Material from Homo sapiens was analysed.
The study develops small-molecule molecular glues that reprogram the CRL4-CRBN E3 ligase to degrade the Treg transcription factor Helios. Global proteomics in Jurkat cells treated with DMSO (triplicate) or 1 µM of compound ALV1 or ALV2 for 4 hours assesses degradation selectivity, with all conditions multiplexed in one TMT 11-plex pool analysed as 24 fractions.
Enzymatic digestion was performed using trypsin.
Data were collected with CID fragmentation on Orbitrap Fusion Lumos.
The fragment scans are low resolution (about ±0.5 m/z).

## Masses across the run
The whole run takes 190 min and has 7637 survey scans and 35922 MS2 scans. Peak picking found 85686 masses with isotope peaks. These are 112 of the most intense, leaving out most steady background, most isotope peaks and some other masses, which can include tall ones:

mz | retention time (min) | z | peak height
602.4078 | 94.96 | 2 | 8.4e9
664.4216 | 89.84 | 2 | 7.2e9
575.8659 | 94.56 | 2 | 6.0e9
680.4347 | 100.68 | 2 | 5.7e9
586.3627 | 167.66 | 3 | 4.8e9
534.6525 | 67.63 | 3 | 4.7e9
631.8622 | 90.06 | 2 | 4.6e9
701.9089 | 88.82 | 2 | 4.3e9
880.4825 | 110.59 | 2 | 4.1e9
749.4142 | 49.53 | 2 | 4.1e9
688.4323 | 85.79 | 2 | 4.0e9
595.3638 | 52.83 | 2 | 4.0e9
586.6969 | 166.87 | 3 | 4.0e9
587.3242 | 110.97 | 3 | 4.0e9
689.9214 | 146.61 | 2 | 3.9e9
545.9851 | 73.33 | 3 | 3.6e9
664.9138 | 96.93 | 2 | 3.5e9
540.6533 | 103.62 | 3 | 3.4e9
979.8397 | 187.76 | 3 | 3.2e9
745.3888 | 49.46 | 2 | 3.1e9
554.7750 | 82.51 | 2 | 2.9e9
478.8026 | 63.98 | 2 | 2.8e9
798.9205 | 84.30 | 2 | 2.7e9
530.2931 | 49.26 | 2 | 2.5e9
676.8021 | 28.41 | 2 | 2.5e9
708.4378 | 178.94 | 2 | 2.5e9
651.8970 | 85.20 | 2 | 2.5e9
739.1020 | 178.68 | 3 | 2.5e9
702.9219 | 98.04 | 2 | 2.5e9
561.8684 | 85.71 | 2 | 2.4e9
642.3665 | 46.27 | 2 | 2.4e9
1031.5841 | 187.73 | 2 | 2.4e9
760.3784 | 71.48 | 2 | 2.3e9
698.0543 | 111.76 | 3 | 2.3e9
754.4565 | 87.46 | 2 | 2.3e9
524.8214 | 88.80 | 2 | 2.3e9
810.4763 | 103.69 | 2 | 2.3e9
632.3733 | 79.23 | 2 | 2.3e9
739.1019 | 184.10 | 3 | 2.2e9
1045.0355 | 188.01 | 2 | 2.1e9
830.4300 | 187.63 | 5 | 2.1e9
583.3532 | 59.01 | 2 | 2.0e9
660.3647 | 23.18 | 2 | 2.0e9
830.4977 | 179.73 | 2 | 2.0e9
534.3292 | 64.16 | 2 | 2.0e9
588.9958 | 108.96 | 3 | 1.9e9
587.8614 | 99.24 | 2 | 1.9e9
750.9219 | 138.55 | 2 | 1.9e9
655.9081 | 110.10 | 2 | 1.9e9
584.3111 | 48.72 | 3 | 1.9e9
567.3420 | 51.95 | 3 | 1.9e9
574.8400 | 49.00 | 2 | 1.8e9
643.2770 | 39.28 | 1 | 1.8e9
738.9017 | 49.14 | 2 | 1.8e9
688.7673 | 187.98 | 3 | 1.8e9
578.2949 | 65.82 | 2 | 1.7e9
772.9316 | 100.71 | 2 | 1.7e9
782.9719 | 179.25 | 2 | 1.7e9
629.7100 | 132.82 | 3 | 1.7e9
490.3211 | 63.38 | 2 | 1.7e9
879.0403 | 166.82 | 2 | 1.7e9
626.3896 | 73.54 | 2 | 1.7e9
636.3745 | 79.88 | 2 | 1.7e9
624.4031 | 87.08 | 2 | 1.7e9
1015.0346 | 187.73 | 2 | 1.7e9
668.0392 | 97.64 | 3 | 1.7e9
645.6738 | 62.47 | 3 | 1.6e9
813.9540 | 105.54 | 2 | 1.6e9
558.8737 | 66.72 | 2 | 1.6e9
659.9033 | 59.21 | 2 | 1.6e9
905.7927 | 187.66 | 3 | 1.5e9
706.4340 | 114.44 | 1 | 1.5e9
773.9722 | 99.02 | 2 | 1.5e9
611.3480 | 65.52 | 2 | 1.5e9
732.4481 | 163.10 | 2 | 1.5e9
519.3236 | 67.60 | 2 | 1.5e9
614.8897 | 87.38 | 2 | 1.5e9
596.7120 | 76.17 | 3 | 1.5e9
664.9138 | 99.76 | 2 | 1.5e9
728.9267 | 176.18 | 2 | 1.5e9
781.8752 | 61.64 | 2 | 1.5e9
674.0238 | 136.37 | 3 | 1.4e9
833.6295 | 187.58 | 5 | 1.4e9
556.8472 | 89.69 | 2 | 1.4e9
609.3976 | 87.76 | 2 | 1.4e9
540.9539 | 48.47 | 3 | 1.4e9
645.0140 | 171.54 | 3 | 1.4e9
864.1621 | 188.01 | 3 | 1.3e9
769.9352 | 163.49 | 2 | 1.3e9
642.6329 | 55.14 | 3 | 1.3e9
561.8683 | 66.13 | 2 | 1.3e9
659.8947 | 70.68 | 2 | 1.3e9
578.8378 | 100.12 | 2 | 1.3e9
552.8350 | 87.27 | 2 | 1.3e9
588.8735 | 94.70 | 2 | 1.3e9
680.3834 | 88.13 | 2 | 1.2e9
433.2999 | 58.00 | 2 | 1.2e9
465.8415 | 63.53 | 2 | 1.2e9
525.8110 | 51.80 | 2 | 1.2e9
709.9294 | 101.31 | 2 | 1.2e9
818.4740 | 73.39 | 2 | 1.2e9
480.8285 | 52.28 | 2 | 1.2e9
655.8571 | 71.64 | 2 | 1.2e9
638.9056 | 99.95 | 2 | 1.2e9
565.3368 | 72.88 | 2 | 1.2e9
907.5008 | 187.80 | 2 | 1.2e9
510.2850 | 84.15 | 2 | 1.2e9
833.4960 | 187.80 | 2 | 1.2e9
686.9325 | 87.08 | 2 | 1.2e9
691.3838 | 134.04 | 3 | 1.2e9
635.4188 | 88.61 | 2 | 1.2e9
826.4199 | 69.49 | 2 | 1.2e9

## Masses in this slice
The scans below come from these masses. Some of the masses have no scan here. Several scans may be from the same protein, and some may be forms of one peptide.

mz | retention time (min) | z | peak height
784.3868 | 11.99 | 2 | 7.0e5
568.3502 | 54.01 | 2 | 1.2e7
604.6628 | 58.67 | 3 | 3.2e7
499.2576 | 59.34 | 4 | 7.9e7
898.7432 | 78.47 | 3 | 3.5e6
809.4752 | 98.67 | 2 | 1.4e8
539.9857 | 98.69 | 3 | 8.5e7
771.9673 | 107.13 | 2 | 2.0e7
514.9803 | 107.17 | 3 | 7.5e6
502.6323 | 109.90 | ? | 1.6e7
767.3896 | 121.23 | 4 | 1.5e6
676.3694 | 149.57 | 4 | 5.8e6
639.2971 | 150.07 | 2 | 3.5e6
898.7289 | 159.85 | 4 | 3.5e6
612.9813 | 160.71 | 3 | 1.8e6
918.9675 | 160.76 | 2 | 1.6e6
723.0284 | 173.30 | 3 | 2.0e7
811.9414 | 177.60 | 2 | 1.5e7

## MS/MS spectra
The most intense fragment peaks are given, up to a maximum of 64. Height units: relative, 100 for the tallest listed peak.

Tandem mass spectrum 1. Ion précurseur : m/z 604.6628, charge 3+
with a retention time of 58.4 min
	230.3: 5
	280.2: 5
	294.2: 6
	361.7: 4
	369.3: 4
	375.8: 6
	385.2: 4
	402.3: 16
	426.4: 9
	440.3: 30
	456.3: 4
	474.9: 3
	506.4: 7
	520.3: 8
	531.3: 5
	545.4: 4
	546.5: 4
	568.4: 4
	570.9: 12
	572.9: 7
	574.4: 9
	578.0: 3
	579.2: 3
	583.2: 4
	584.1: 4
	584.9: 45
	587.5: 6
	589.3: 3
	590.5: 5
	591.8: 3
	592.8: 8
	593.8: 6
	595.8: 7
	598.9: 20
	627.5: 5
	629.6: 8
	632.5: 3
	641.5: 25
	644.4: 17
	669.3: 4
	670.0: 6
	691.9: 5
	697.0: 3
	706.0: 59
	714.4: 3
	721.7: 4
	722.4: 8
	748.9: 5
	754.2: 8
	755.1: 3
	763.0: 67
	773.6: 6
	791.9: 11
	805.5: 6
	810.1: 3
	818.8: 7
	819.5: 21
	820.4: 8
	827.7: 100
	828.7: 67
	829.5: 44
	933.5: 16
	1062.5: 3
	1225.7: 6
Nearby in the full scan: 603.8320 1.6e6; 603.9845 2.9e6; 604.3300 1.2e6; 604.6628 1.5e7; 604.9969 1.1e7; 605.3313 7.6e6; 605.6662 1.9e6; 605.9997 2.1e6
Assigned peaks: 402.3 [y3], 531.3 [y4], 644.4 [y5], 773.6 [y6], 933.5 [y7], 1062.5 [y8], 1225.7 [y9], 587.5 [b1], 440.3 [b3++], 584.9 [b5++], 641.5 [b6++], 706.0 [b7++], 763.0 [b8++], 819.5 [b9++], 754.2 [b8-H2O++], 598.9 [p-H2O+++]
Suggested sequence: [+229.1629]-K[+229.1629]YEC[+57.0215]ELENLR (0.99)
Source protein: GRIP and coiled-coil domain-containing protein 2 (GCC2, Q8IWJ2)

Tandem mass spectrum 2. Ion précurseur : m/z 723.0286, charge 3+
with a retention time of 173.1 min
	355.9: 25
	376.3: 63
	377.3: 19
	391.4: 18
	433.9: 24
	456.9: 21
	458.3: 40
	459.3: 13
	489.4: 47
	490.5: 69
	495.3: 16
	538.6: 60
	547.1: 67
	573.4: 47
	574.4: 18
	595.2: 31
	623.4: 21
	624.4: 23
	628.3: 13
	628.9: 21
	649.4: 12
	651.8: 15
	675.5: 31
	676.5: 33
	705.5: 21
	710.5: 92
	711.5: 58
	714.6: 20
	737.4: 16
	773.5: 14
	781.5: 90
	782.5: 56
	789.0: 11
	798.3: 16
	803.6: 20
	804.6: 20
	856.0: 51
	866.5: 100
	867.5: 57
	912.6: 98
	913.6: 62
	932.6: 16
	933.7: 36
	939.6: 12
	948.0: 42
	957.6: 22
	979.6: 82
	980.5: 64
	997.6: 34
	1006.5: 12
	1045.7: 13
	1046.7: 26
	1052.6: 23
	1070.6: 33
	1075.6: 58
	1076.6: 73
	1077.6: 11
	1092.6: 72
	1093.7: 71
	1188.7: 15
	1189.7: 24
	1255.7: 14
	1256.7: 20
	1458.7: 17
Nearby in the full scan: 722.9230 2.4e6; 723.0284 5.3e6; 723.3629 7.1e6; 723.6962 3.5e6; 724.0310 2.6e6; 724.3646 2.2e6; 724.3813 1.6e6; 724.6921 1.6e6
Assigned peaks: 458.3 [y4], 573.4 [y5], 710.5 [y6], 355.9 [y6++], 781.5 [y7], 456.9 [y8++], 1075.6 [y9], 538.6 [y9++], 1188.7 [y10], 595.2 [y10++], 651.8 [y11++], 623.4 [b3], 737.4 [b4], 866.5 [b5], 433.9 [b5++], 979.6 [b6], 1092.6 [b7], 1255.7 [b8], 628.3 [b8++], 798.3 [b11++], 789.0 [b11-H2O++], 459.3 [y4 iso1], 574.4 [y5 iso1], 782.5 [y7 iso1], 867.5 [b5 iso1], 980.5 [b6 iso1]
Suggested sequence: [+229.1629]-DYDNELLYMAHDLAVR (0.99)
Source protein: ER degradation-enhancing alpha-mannosidase-like protein 1 (EDEM1, Q92611)

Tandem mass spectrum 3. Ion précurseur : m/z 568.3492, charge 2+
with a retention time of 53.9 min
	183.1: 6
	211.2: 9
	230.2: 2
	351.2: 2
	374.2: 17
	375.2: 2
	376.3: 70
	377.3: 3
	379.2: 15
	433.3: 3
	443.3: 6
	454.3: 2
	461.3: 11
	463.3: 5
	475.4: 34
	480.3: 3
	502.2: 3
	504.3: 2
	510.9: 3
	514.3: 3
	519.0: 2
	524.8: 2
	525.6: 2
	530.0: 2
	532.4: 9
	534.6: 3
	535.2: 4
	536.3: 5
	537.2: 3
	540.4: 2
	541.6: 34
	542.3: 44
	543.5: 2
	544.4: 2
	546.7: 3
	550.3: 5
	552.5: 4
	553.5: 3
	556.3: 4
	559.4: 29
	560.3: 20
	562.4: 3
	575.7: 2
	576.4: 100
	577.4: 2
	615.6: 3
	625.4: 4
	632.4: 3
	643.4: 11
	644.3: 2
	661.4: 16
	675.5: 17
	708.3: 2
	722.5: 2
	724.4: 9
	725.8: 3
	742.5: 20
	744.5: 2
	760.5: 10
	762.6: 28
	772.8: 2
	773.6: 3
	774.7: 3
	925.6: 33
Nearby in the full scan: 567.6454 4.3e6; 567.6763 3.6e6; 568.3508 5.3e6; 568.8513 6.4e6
Assigned peaks: 376.3 [y1], 475.4 [y2], 576.4 [y3], 675.5 [y4], 762.6 [y5], 925.6 [y6], 463.3 [y6++], 211.2 [b2], 374.2 [b3], 461.3 [b4], 661.4 [b6], 760.5 [b7], 744.5 [y5-H2O], 443.3 [b4-H2O], 542.3 [b5-H2O], 643.4 [b6-H2O], 742.5 [b7-H2O], 183.1 [a2], 433.3 [a4], 532.4 [a5], 559.4 [p-H2O++], 375.2 [b3 iso1], 377.3 [y1 iso1], 543.5 [b5-H2O iso1], 577.4 [y3 iso1], 644.3 [b6-H2O iso1]
Suggested sequence: PLYSVTVK[+229.1629] (0.99)
Source protein: Ubiquitin carboxyl-terminal hydrolase 14 (USP14, P54578)

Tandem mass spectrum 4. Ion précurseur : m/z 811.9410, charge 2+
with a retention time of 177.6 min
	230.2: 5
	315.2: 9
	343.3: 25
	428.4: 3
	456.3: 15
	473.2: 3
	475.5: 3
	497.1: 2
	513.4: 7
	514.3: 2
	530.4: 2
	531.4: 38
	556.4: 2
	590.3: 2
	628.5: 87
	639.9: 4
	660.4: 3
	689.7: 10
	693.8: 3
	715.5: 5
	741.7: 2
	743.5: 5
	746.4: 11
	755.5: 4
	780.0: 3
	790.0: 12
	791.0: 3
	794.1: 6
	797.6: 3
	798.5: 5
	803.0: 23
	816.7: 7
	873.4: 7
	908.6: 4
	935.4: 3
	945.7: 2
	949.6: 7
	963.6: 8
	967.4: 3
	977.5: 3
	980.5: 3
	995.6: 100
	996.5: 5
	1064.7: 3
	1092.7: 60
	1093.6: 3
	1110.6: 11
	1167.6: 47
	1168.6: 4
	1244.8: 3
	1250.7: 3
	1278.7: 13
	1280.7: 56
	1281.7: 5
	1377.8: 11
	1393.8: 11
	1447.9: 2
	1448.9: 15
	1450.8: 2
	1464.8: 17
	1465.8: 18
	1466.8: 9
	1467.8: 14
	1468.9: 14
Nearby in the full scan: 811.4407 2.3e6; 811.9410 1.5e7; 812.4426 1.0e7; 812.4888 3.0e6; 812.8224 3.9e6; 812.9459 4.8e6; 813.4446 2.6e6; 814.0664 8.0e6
Assigned peaks: 531.4 [y4], 660.4 [y5], 908.6 [y7], 995.6 [y8], 1110.6 [y9], 1167.6 [y10], 1280.7 [y11], 343.3 [b1], 456.3 [b2], 628.5 [b4], 715.5 [b5], 816.7 [b6], 963.6 [b7], 1092.7 [b8], 1278.7 [b9], 1377.8 [b10], 1448.9 [b11], 977.5 [y8-H2O], 798.5 [b6-H2O], 945.7 [b7-H2O], 315.2 [a1], 428.4 [a2], 1064.7 [a8], 1250.7 [a9], 803.0 [p-H2O++], 996.5 [y8 iso1], 1168.6 [y10 iso1], 1281.7 [y11 iso1]
Suggested sequence: [+229.1629]-LLGDSTFEWVAR (0.99)
Source protein: ER degradation-enhancing alpha-mannosidase-like protein 1 (EDEM1, Q92611)

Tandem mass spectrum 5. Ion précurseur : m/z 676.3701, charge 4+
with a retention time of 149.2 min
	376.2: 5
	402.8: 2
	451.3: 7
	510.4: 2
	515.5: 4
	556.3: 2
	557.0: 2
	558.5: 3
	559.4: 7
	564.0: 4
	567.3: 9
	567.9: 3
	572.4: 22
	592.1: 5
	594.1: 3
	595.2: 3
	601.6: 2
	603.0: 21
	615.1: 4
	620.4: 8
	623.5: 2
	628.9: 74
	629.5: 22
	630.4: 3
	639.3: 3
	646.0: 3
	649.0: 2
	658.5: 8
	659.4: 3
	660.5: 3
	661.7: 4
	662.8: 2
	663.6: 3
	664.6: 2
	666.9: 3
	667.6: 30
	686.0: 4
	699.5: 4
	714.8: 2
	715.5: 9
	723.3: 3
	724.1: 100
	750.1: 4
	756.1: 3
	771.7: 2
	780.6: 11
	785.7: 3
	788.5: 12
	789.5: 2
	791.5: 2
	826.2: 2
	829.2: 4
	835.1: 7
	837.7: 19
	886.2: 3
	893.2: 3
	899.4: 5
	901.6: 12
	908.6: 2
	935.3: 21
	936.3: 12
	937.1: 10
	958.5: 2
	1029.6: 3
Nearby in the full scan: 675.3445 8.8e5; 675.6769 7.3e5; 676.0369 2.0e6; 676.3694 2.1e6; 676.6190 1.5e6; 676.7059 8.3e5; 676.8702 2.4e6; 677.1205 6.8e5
Assigned peaks: 567.3 [y7++], 603.0 [y8++], 724.1 [y10++], 780.6 [y11++], 837.7 [y12++], 559.4 [b3], 660.5 [b4], 788.5 [b5], 901.6 [b6], 1029.6 [b7], 572.4 [b8++], 628.9 [b9++], 658.5 [y9-H2O++], 667.6 [y9++ or y3], 789.5 [b5 iso1]
Suggested sequence: [+229.1629]-ETVTQLQNIIEANSQHYQK[+229.1629] (0.99)
Source protein: GRIP and coiled-coil domain-containing protein 2 (GCC2, Q8IWJ2)

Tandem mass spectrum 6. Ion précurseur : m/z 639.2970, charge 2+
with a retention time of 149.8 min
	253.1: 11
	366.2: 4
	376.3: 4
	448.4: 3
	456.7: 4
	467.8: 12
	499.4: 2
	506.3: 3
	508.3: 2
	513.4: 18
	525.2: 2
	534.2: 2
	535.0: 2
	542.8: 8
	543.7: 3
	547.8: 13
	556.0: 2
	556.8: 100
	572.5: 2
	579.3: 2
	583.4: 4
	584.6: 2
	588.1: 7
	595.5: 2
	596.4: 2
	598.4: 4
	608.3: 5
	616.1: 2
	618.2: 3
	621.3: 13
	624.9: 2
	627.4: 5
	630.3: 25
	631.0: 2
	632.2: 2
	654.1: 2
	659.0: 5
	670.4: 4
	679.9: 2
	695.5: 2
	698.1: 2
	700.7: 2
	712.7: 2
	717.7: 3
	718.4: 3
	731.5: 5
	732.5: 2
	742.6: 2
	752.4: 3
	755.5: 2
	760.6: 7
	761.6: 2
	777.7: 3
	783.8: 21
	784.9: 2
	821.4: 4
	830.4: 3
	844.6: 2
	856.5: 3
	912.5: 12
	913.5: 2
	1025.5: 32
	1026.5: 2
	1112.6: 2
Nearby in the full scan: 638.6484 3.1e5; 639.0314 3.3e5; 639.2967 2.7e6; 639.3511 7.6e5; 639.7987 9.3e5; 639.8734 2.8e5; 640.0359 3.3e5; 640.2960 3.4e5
Assigned peaks: 253.1 [y2], 366.2 [y3], 583.4 [y5], 670.4 [y6], 830.4 [y7], 448.4 [b2], 608.3 [b3], 695.5 [b4], 752.4 [b5], 912.5 [b6], 1025.5 [b7], 1112.6 [b8], 508.3 [y4-H2O], 630.3 [p-H2O++], 913.5 [b6 iso1], 1026.5 [b7 iso1]
Suggested sequence: [+229.1629]-AFC[+57.0215]SGC[+57.0215]LSF (0.99)
Source protein: Abscission/NoCut checkpoint regulator (ZFYVE19, Q96K21)

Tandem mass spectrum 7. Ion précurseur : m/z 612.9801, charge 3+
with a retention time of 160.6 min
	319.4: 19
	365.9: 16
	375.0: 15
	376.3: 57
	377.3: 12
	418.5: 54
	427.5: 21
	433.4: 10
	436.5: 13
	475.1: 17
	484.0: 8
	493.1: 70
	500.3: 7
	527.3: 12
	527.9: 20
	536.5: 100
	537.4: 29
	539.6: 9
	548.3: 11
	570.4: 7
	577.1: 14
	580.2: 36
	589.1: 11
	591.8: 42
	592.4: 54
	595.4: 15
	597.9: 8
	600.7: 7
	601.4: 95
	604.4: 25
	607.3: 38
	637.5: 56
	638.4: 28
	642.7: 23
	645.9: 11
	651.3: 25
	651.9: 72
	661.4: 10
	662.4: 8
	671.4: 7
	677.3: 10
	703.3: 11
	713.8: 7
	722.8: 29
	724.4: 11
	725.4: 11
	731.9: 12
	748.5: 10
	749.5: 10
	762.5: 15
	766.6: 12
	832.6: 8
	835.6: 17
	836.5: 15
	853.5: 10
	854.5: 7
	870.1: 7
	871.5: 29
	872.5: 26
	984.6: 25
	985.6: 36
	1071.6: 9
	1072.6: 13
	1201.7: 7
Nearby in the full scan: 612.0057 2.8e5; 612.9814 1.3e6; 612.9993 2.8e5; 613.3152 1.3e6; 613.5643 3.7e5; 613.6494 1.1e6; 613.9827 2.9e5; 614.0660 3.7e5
Assigned peaks: 376.3 [y1], 637.5 [y3], 319.4 [y3++], 853.5 [y5], 724.4 [b4], 871.5 [b5], 436.5 [b5++], 984.6 [b6], 493.1 [b6++], 1071.6 [b7], 600.7 [b8++], 651.3 [b9++], 748.5 [y4-H2O], 749.5 [y4-NH3], 591.8 [b8-H2O++], 427.5 [y5++ or b5-H2O++], 536.5 [y2 or b7++], 607.3 [p-H2O+++], 377.3 [y1 iso1], 638.4 [y3 iso1], 854.5 [y5 iso1]
Suggested sequence: [+229.1629]-MESFFLSETC[+57.0215]K[+229.1629] (0.99)
Source protein: ER degradation-enhancing alpha-mannosidase-like protein 1 (EDEM1, Q92611)

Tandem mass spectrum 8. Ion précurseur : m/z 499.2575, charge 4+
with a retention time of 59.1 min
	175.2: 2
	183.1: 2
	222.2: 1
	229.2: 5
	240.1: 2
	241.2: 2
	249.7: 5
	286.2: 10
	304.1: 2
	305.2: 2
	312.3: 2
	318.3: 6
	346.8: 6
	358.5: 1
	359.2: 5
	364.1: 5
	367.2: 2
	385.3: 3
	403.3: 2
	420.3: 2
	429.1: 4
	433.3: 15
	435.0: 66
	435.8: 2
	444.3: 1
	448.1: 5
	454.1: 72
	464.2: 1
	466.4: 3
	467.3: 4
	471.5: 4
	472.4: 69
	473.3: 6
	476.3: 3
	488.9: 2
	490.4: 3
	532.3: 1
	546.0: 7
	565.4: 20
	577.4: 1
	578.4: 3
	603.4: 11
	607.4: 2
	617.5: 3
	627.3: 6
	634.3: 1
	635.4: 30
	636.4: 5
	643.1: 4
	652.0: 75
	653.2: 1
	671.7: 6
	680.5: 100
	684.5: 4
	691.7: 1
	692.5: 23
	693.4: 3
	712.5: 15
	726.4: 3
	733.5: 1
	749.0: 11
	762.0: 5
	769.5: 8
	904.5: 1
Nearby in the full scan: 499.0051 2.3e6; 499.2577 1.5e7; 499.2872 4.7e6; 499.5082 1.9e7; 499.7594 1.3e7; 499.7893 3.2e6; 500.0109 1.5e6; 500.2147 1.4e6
Assigned peaks: 312.3 [y2], 249.7 [y3++], 627.3 [y4], 726.4 [y5], 420.3 [y6++], 603.4 [y9++], 652.0 [y10++], 435.0 [y10+++], 680.5 [y11++], 454.1 [y11+++], 762.0 [y12++], 359.2 [b1], 472.4 [b2], 635.4 [b3], 692.5 [b4], 904.5 [b6], 578.4 [b8++], 684.5 [b10++], 749.0 [b11++], 617.5 [b3-H2O], 607.4 [a3], 473.3 [b2 iso1], 636.4 [b3 iso1], 693.4 [b4 iso1]
Suggested sequence: [+229.1629]-ELYGPDNHLVEWHR (0.99)
Source protein: SWI/SNF-related matrix-associated actin-dependent regulator of chromatin subfamily D member 2 (SMARCD2, Q92925)

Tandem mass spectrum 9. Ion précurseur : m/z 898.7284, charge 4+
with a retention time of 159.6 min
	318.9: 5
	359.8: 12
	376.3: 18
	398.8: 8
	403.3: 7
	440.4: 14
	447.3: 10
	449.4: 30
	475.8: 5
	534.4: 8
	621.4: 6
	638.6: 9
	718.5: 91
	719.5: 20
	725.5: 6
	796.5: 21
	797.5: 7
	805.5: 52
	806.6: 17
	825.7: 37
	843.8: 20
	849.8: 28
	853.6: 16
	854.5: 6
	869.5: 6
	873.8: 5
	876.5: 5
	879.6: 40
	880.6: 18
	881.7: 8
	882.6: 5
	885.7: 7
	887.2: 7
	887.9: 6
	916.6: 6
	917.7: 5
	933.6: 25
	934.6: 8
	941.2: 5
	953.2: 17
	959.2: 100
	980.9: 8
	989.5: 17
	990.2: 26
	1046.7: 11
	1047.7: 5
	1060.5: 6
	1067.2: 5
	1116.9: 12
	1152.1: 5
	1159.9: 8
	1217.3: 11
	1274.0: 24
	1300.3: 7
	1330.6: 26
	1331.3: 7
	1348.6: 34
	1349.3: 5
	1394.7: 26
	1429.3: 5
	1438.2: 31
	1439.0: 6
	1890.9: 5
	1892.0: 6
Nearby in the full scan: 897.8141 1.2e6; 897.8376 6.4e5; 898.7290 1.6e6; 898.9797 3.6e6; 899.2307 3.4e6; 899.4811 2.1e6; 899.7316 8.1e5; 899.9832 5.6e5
Assigned peaks: 376.3 [y1], 447.3 [y2], 534.4 [y3], 621.4 [y4], 718.5 [y5], 359.8 [y5++], 805.5 [y6], 403.3 [y6++], 933.6 [y7], 1046.7 [y8], 1348.6 [y25++], 725.5 [b5], 796.5 [b6], 398.8 [b6++], 449.4 [b7++], 638.6 [b11++], 1890.9 [b18], 1116.9 [b21++], 1217.3 [b23++], 1330.6 [b25++], 1438.2 [b27++], 916.6 [y7-NH3], 879.6 [b7-H2O], 440.4 [b7-H2O++], 869.5 [a7], 1274.0 [b24++ or y10], 719.5 [y5 iso1], 797.5 [b6 iso1], 806.6 [y6 iso1], 880.6 [b7-H2O iso1], 934.6 [y7 iso1], 1047.7 [y8 iso1], 1892.0 [b18 iso1]
Suggested sequence: [+229.1629]-HSVTAATPPPSPTSGESGDLLSNLLQSPSSAK[+229.1629] (0.99)
Source protein: Exportin-6 (XPO6, Q96QU8)

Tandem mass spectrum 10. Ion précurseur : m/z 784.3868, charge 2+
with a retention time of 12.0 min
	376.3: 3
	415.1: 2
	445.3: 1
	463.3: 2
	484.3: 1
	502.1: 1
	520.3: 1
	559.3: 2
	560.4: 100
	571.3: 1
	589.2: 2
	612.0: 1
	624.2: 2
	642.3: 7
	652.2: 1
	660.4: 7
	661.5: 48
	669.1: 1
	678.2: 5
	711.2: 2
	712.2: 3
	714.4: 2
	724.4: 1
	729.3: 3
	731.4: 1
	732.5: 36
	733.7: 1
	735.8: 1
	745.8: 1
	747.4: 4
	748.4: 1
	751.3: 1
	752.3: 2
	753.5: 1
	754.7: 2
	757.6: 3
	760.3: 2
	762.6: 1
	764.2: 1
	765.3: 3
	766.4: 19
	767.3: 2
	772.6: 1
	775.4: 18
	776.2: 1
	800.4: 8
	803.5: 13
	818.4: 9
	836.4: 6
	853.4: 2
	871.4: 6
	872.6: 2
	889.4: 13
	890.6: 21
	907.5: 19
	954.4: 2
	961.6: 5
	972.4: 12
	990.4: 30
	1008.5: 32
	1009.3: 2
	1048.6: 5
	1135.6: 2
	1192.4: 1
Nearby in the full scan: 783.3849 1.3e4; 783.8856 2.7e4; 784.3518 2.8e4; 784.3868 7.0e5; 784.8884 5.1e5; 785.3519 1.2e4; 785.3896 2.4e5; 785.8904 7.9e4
Assigned peaks: 376.3 [y1], 560.4 [y3], 661.5 [y4], 732.5 [y5], 803.5 [y6], 890.6 [y7], 961.6 [y8], 1048.6 [y9], 678.2 [b7], 765.3 [b8], 836.4 [b9], 907.5 [b10], 1008.5 [b11], 714.4 [y5-H2O], 559.3 [y10-H2O++], 747.4 [b8-H2O], 818.4 [b9-H2O], 889.4 [b10-H2O], 990.4 [b11-H2O], 775.4 [p-H2O++], 748.4 [b8-H2O iso1], 1009.3 [b11 iso1]
Suggested sequence: ETDSSSASAATPSK[+229.1629] (0.99)
Source protein: Ubiquitin carboxyl-terminal hydrolase 14 (USP14, P54578)

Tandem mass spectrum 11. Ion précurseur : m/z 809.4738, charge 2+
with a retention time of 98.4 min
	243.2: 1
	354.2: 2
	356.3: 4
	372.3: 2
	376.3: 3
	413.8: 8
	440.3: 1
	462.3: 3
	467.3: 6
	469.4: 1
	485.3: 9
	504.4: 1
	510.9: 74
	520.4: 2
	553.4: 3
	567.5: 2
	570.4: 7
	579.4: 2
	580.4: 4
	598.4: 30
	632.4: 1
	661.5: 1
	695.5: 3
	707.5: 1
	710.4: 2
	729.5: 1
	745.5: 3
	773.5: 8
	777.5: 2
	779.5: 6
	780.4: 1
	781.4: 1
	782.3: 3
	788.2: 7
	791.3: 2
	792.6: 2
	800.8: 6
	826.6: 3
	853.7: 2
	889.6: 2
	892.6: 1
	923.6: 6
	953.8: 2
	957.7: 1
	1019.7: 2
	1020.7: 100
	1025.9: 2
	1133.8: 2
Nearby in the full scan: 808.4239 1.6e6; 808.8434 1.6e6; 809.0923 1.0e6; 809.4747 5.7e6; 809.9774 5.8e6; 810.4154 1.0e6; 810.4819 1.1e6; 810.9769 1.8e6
Assigned peaks: 376.3 [y1], 504.4 [y2], 729.5 [y4], 826.6 [y5], 923.6 [y6], 462.3 [y6++], 1020.7 [y7], 510.9 [y7++], 485.3 [b4], 598.4 [b5], 695.5 [b6], 792.6 [b7], 889.6 [b8], 467.3 [b4-H2O], 580.4 [b5-H2O], 570.4 [a5]
Suggested sequence: ELELLPPPPQQK[+229.1629] (0.99)
Source protein: Crooked neck-like protein 1 (CRNKL1, Q9BZJ0)

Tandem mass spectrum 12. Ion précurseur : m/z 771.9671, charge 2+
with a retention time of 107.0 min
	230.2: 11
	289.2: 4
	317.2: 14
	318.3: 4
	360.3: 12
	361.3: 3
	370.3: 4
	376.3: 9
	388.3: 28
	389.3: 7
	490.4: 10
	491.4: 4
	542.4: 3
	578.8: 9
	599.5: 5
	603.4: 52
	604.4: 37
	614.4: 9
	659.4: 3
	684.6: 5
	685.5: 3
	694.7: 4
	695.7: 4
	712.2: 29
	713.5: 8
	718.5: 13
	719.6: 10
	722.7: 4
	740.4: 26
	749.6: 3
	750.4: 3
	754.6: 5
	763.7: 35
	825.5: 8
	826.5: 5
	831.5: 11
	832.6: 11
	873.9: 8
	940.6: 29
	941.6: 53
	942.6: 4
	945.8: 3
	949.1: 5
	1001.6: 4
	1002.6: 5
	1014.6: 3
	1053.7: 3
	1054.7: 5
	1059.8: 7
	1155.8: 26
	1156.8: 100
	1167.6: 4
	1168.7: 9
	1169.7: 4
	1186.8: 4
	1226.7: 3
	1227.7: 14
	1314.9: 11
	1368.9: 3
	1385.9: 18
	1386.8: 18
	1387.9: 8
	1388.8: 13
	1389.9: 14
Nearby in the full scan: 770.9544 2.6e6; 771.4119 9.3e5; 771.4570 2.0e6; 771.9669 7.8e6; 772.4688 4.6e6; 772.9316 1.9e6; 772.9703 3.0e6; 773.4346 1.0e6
Assigned peaks: 376.3 [y1], 490.4 [y2], 603.4 [y3], 718.5 [y4], 831.5 [y5], 1001.6 [y7], 1155.8 [y9], 1226.7 [y10], 317.2 [b1], 388.3 [b2], 542.4 [b4], 599.5 [b5], 825.5 [b7], 940.6 [b8], 1053.7 [b9], 1167.6 [b10], 370.3 [b2-H2O], 289.2 [a1], 360.3 [a2], 389.3 [b2 iso1], 491.4 [y2 iso1], 826.5 [b7 iso1]
Suggested sequence: [+229.1629]-SAPGGILDLNK[+229.1629] (0.99)
Source protein: Transcription factor E2F6 (E2F6, O75461)

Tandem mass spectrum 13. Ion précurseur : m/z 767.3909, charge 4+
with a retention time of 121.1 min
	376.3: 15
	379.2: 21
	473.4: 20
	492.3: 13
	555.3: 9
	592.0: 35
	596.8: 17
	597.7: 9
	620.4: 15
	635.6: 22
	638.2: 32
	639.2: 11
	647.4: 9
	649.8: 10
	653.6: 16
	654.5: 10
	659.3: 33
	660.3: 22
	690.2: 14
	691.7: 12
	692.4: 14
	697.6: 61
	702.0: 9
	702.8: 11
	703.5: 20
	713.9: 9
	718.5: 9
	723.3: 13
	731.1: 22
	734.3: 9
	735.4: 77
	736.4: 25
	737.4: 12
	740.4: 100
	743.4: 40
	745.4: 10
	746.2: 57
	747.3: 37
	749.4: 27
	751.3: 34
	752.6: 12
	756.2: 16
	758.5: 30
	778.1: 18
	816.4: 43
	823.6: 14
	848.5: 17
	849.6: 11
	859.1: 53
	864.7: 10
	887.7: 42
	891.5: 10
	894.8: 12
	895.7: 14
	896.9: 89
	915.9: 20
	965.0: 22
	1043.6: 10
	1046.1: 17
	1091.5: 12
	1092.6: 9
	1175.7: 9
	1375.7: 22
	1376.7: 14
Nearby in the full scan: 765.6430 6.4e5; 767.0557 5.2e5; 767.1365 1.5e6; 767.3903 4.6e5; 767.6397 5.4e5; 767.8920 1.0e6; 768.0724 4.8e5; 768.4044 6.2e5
Assigned peaks: none
Suggested sequence: no peptide assigned

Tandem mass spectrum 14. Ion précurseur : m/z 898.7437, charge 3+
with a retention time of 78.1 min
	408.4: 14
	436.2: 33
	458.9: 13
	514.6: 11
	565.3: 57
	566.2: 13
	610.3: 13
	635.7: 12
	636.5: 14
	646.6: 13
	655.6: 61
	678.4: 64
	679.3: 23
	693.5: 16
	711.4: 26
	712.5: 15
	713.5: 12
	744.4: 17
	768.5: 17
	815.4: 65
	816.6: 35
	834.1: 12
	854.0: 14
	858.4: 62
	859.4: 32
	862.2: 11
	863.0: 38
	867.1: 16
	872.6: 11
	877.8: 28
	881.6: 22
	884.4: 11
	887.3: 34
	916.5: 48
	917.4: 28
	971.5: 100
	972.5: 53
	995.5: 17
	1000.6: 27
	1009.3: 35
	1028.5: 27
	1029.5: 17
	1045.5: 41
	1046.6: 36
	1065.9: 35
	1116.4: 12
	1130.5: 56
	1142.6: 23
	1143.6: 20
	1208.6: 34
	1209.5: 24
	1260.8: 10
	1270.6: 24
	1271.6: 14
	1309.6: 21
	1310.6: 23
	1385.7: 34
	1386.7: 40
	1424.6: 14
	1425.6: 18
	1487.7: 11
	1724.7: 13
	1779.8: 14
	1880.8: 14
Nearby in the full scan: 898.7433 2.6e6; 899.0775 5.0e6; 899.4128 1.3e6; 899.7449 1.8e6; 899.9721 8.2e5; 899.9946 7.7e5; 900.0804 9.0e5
Assigned peaks: 436.2 [y3], 565.3 [y4], 678.4 [y5], 815.4 [y6], 408.4 [y6++], 916.5 [y7], 458.9 [y7++], 1045.5 [y8], 1208.6 [y9], 1309.6 [y10], 655.6 [y10++], 1424.6 [y11], 834.1 [y13++], 862.2 [y14++], 610.3 [b3], 711.4 [b4], 858.4 [b5], 971.5 [b6], 1028.5 [b7], 1142.6 [b8], 1270.6 [b9], 1385.7 [b10], 693.5 [b10++], 1009.3 [b15++], 1065.9 [b16++], 1130.5 [b17++], 1260.8 [b19++], 646.6 [y10-H2O++], 566.2 [y4 iso1], 679.3 [y5 iso1], 712.5 [b4 iso1], 816.6 [y6 iso1], 859.4 [b5 iso1], 917.4 [y7 iso1], 972.5 [b6 iso1], 1029.5 [b7 iso1], 1143.6 [b8 iso1], 1209.5 [y9 iso1], 1271.6 [b9 iso1]
Suggested sequence: [+229.1629]-YGC[+57.0215]TFIGNQDTYETHLETC[+57.0215]R (0.99)
Source protein: E3 ubiquitin-protein ligase TRAF7 (TRAF7, Q6Q0C0)

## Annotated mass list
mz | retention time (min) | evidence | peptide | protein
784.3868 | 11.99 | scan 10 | ETDSSSASAATPSK[+229.1629] | USP14
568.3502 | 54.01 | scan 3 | PLYSVTVK[+229.1629] | USP14
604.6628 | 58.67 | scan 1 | [+229.1629]-K[+229.1629]YEC[+57.0215]ELENLR | GCC2
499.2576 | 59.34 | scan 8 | [+229.1629]-ELYGPDNHLVEWHR | SMARCD2
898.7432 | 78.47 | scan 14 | [+229.1629]-YGC[+57.0215]TFIGNQDTYETHLETC[+57.0215]R | TRAF7
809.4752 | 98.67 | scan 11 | ELELLPPPPQQK[+229.1629] | CRNKL1
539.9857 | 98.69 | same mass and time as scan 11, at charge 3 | ELELLPPPPQQK[+229.1629] | CRNKL1
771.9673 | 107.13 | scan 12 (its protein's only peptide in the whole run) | [+229.1629]-SAPGGILDLNK[+229.1629] | E2F6 (rests on one peptide)
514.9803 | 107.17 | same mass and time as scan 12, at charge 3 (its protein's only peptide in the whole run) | [+229.1629]-SAPGGILDLNK[+229.1629] | E2F6 (rests on one peptide)
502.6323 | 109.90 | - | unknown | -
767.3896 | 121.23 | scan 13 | unknown | -
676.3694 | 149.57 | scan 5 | [+229.1629]-ETVTQLQNIIEANSQHYQK[+229.1629] | GCC2
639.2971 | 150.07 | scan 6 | [+229.1629]-AFC[+57.0215]SGC[+57.0215]LSF | ZFYVE19
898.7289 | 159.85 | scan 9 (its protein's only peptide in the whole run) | [+229.1629]-HSVTAATPPPSPTSGESGDLLSNLLQSPSSAK[+229.1629] | XPO6 (rests on one peptide)
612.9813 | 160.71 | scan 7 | [+229.1629]-MESFFLSETC[+57.0215]K[+229.1629] | EDEM1
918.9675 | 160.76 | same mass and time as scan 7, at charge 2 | [+229.1629]-MESFFLSETC[+57.0215]K[+229.1629] | EDEM1
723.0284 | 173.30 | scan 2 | [+229.1629]-DYDNELLYMAHDLAVR | EDEM1
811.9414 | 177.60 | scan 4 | [+229.1629]-LLGDSTFEWVAR | EDEM1

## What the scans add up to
- Scans 1 and 5: 2 peptides of GRIP and coiled-coil domain-containing protein 2 (GCC2, Q8IWJ2). These scans cover residues 214-232 and 294-303 of its 1684 residues.
- Scans 2, 4 and 7: 3 peptides of ER degradation-enhancing alpha-mannosidase-like protein 1 (EDEM1, Q92611). These scans cover residues 255-270, 319-330 and 546-556 of its 657 residues.
- Scans 3 and 10: 2 peptides of Ubiquitin carboxyl-terminal hydrolase 14 (USP14, P54578). These scans cover residues 2-9 and 225-238 of its 494 residues.